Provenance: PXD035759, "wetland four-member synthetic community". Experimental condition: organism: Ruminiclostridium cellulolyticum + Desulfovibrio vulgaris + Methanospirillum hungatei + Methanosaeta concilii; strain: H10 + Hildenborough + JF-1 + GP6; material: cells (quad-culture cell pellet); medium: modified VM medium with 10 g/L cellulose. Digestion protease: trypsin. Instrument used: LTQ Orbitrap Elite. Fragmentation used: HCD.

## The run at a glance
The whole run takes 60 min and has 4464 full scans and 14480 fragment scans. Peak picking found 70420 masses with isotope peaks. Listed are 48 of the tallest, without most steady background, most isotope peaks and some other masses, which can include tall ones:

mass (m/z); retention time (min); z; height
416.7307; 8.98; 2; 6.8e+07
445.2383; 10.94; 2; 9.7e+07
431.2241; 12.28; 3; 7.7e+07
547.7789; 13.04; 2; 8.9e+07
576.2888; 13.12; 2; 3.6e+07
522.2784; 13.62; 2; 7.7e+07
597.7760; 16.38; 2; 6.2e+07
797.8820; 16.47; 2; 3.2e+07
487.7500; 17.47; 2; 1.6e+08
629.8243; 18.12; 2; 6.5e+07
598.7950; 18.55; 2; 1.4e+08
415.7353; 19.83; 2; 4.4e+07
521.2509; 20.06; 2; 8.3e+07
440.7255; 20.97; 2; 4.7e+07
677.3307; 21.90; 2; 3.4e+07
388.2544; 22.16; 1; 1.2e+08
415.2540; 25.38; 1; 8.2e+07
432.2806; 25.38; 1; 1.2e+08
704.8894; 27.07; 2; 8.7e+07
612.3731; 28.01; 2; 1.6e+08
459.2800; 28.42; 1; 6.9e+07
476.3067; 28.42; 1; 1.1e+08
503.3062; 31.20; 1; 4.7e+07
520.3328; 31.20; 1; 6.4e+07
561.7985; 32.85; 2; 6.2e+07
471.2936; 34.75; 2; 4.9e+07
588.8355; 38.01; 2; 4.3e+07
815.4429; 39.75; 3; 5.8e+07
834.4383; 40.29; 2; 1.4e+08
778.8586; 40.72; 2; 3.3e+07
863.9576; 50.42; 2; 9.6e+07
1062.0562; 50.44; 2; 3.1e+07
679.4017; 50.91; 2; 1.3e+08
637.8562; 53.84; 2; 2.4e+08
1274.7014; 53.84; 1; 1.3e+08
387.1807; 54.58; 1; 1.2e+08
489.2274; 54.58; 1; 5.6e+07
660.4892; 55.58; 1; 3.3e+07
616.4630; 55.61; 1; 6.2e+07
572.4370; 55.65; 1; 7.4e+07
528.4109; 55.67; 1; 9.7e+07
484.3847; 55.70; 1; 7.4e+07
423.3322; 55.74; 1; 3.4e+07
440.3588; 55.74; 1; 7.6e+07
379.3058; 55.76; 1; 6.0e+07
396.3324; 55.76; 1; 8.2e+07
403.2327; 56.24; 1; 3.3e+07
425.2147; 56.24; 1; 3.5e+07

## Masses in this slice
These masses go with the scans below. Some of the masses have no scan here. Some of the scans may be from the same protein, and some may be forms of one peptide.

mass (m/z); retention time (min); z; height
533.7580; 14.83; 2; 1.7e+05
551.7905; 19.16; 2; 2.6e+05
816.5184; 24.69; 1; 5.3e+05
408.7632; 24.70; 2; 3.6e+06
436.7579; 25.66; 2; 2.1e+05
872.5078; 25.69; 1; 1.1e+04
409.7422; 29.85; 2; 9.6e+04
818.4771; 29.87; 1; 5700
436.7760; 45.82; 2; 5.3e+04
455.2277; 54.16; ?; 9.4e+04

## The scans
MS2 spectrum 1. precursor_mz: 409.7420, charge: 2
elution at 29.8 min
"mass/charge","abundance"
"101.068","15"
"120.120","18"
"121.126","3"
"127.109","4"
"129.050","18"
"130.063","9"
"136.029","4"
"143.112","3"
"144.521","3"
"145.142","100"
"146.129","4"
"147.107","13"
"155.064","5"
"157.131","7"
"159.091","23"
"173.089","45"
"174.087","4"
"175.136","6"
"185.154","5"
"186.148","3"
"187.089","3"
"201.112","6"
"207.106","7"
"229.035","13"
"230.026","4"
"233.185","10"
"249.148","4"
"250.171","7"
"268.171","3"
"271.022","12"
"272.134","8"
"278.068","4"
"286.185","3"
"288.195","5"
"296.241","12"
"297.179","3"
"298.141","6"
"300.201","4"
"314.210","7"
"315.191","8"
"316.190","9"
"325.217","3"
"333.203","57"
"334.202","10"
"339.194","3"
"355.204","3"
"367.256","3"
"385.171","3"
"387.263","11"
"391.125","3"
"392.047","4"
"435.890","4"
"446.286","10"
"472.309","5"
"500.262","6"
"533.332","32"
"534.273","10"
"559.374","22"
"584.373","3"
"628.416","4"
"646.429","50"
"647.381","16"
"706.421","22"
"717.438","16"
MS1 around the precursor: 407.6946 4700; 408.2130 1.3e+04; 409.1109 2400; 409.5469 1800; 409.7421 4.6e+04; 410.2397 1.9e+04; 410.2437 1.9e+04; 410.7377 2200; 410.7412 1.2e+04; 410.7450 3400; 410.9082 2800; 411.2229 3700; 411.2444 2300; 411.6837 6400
Peak assignments: 147.107 = y1+ +K; 333.203 = y2+ +W; 446.286 = y3+ +I; 533.332 = y4+ +S; 646.429 = y5+ +L; 717.438 = y6+ +A; 173.089 = b2+ +TA; 286.185 = b3+ +L; 628.416 = y5-H2O+; 315.191 = y5-NH3++; 268.171 = b3-H2O+; 355.204 = b4-H2O+; 314.210 = int(LSI); 159.091 = immonium W; 334.202 = y2+ iso1
Peptide call: TALSIWK
Posterior probability: 99%
From: Extracellular solute-binding protein family 1 (Ccel_2112, B8I424)

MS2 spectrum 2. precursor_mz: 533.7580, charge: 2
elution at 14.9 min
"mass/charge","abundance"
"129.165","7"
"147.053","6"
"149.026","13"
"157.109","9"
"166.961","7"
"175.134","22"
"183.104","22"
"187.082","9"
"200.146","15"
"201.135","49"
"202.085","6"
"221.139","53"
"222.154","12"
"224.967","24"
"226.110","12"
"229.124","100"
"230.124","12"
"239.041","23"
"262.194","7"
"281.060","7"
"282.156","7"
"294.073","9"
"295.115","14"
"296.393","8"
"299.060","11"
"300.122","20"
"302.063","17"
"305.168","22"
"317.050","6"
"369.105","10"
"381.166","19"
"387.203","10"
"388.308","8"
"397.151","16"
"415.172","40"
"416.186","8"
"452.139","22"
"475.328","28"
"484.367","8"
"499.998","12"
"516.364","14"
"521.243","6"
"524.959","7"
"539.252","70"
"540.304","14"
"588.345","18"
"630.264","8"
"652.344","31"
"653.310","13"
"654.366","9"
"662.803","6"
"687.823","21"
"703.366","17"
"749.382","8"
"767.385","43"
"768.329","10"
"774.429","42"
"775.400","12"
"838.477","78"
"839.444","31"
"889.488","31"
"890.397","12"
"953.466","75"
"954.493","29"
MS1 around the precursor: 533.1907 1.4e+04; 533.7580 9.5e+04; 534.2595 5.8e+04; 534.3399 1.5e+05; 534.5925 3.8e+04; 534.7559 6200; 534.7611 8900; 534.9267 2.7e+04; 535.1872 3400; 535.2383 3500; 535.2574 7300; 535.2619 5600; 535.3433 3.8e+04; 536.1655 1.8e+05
Peak assignments: 381.166 = y3+ +SM(ox)K; 539.252 = y5+ +SA; 652.344 = y6+ +I; 767.385 = y7+ +D; 953.466 = y9+ +DA; 229.124 = b2+ +ID; 415.172 = b4+ +AD; 521.243 = y5-H2O+; 588.345 = y6-CH4SO+; 703.366 = y7-CH4SO+; 749.382 = y7-H2O+; 282.156 = b3-H2O+; 230.124 = b2+ iso1
Peptide call: IDADISASM(ox)K
Posterior probability: 99%
From: Heat shock protein Hsp90 (Ccel_0492, B8I6I2)

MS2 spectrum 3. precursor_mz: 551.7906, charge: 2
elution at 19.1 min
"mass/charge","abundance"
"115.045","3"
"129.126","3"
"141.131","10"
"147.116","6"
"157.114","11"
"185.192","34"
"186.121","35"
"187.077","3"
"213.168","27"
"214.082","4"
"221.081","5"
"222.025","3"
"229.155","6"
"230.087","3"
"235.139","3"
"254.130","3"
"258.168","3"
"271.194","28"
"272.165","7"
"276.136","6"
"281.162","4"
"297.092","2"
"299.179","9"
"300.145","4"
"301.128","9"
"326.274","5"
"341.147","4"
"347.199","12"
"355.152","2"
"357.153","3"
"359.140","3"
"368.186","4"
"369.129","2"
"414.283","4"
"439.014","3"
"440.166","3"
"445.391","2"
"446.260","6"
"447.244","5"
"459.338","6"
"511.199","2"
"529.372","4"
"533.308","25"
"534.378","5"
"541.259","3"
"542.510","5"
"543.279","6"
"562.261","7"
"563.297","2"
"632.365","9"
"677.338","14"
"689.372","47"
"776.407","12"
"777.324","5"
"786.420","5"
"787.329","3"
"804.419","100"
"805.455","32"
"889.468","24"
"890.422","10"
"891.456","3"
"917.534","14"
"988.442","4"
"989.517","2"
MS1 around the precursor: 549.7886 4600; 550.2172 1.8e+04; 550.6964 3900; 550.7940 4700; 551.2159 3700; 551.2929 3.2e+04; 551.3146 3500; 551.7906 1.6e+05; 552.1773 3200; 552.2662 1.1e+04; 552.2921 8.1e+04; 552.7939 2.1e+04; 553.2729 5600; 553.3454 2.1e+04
Peak assignments: 147.116 = y1+ +K; 347.199 = y3+ +AE; 446.260 = y4+ +V; 533.308 = y5+ +S; 632.365 = y6+ +V; 689.372 = y7+ +G; 804.419 = y8+ +D; 917.534 = y9+ +I; 299.179 = b4+; 786.420 = y8-H2O+; 281.162 = b4-H2O+; 543.279 = precursor-NH3++
Peptide call: GGAIDGVSVAEK
Posterior probability: 99%
From: Cys-tRNA(Pro)/Cys-tRNA(Cys) deacylase (Ccel_0622, B8I779)

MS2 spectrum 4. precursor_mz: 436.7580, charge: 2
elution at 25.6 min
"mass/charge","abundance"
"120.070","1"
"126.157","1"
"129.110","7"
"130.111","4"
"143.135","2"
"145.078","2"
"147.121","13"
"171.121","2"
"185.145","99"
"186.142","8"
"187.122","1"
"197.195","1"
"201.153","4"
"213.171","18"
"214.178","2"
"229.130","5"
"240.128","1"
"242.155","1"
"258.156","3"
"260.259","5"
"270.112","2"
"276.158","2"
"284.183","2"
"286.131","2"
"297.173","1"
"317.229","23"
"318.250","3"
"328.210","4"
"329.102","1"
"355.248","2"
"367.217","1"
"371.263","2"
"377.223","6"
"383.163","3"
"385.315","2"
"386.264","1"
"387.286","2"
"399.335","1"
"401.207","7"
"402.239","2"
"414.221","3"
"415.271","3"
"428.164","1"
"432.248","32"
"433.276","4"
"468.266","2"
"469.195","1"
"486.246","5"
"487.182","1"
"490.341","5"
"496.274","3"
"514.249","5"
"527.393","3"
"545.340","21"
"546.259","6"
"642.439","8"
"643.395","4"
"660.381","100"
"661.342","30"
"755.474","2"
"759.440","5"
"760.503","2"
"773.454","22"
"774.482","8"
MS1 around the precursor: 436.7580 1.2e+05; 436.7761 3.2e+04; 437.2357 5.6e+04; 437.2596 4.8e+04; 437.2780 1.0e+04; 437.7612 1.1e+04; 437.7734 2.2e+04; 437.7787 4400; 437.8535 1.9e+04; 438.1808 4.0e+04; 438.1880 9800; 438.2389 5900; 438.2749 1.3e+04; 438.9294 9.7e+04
Peak assignments: 147.121 = y1+ +K; 317.229 = y3+ +GI; 432.248 = y4+ +D; 545.340 = y5+ +L; 660.381 = y6+ +D; 773.454 = y7+ +I; 213.171 = b2+ +VI; 414.221 = y4-H2O+; 755.474 = y7-H2O+; 214.178 = b2+ iso1
Peptide call: VIDLDGIK
Posterior probability: 99%
From: Large ribosomal subunit protein uL10 (rplJ, B8I5N0)

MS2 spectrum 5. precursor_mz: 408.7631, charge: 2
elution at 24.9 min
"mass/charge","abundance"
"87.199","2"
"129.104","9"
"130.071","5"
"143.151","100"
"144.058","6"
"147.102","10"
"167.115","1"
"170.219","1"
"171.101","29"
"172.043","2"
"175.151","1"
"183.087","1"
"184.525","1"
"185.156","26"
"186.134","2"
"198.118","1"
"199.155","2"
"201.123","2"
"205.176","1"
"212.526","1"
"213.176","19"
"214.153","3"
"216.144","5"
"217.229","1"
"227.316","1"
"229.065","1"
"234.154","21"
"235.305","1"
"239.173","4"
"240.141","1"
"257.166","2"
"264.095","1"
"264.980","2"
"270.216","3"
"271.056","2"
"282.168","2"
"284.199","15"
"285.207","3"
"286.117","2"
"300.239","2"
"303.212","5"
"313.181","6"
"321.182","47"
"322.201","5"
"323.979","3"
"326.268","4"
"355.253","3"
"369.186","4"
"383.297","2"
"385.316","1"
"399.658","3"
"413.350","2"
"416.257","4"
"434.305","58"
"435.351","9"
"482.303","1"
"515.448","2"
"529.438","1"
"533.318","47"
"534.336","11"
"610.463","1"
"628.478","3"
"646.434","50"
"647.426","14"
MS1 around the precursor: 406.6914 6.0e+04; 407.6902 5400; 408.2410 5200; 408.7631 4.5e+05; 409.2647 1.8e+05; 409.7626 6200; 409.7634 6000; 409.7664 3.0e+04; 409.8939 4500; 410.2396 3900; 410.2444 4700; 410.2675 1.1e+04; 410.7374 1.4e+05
Peak assignments: 234.154 = y2+ +SK; 321.182 = y3+ +S; 533.318 = y5+ +VI; 646.434 = y6+ +L; 284.199 = b3+ +GLL; 129.104 = y1-H2O+; 216.144 = y2-H2O+; 416.257 = y4-H2O+; 285.207 = b3+ iso1
Peptide call: GLLVISSK
Posterior probability: 99%
From: Uncharacterized protein (Ccel_3336, B8I1J0)

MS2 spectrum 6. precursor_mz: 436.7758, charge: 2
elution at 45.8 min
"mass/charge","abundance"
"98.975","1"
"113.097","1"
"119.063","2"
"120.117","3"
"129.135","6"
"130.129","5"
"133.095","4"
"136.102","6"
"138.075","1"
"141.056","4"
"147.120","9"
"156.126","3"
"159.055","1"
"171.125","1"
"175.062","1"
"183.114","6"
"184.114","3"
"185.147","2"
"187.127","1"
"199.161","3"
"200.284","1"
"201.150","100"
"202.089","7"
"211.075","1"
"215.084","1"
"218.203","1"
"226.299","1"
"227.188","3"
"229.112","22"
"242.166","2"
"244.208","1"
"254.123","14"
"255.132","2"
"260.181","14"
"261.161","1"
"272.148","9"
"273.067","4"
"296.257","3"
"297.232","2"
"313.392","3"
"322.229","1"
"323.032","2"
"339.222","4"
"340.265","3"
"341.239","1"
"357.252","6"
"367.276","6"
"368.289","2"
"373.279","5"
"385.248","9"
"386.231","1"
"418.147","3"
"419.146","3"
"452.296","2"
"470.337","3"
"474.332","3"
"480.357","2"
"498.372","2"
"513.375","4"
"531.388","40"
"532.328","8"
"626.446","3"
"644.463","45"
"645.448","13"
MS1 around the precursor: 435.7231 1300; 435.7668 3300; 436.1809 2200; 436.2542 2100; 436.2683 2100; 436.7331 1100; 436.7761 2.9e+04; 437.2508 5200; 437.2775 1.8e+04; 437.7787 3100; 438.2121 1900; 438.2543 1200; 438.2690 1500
Peak assignments: 373.279 = y3+ +ILK; 474.332 = y4+ +T; 229.112 = b2+ +DL; 626.446 = y6-H2O+
Peptide call: DLIGTILK
Posterior probability: 90%
From: Dihydropteroate synthase (Ccel_1330, B8I186)

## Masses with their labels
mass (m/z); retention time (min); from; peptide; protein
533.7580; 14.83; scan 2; IDADISASM(ox)K; Heat shock protein Hsp90 (B8I6I2)
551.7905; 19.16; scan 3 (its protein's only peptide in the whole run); GGAIDGVSVAEK; Cys-tRNA(Pro)/Cys-tRNA(Cys) deacylase (B8I779) (rests on one peptide)
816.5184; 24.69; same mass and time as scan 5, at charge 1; GLLVISSK; Uncharacterized protein (B8I1J0)
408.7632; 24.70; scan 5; GLLVISSK; Uncharacterized protein (B8I1J0)
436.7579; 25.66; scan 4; VIDLDGIK; rplJ
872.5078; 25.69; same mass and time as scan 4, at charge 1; VIDLDGIK; rplJ
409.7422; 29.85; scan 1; TALSIWK; Extracellular solute-binding protein family 1 (B8I424)
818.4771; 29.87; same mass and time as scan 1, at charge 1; TALSIWK; Extracellular solute-binding protein family 1 (B8I424)
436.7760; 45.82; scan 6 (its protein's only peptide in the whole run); DLIGTILK; Dihydropteroate synthase (B8I186) (rests on one peptide)
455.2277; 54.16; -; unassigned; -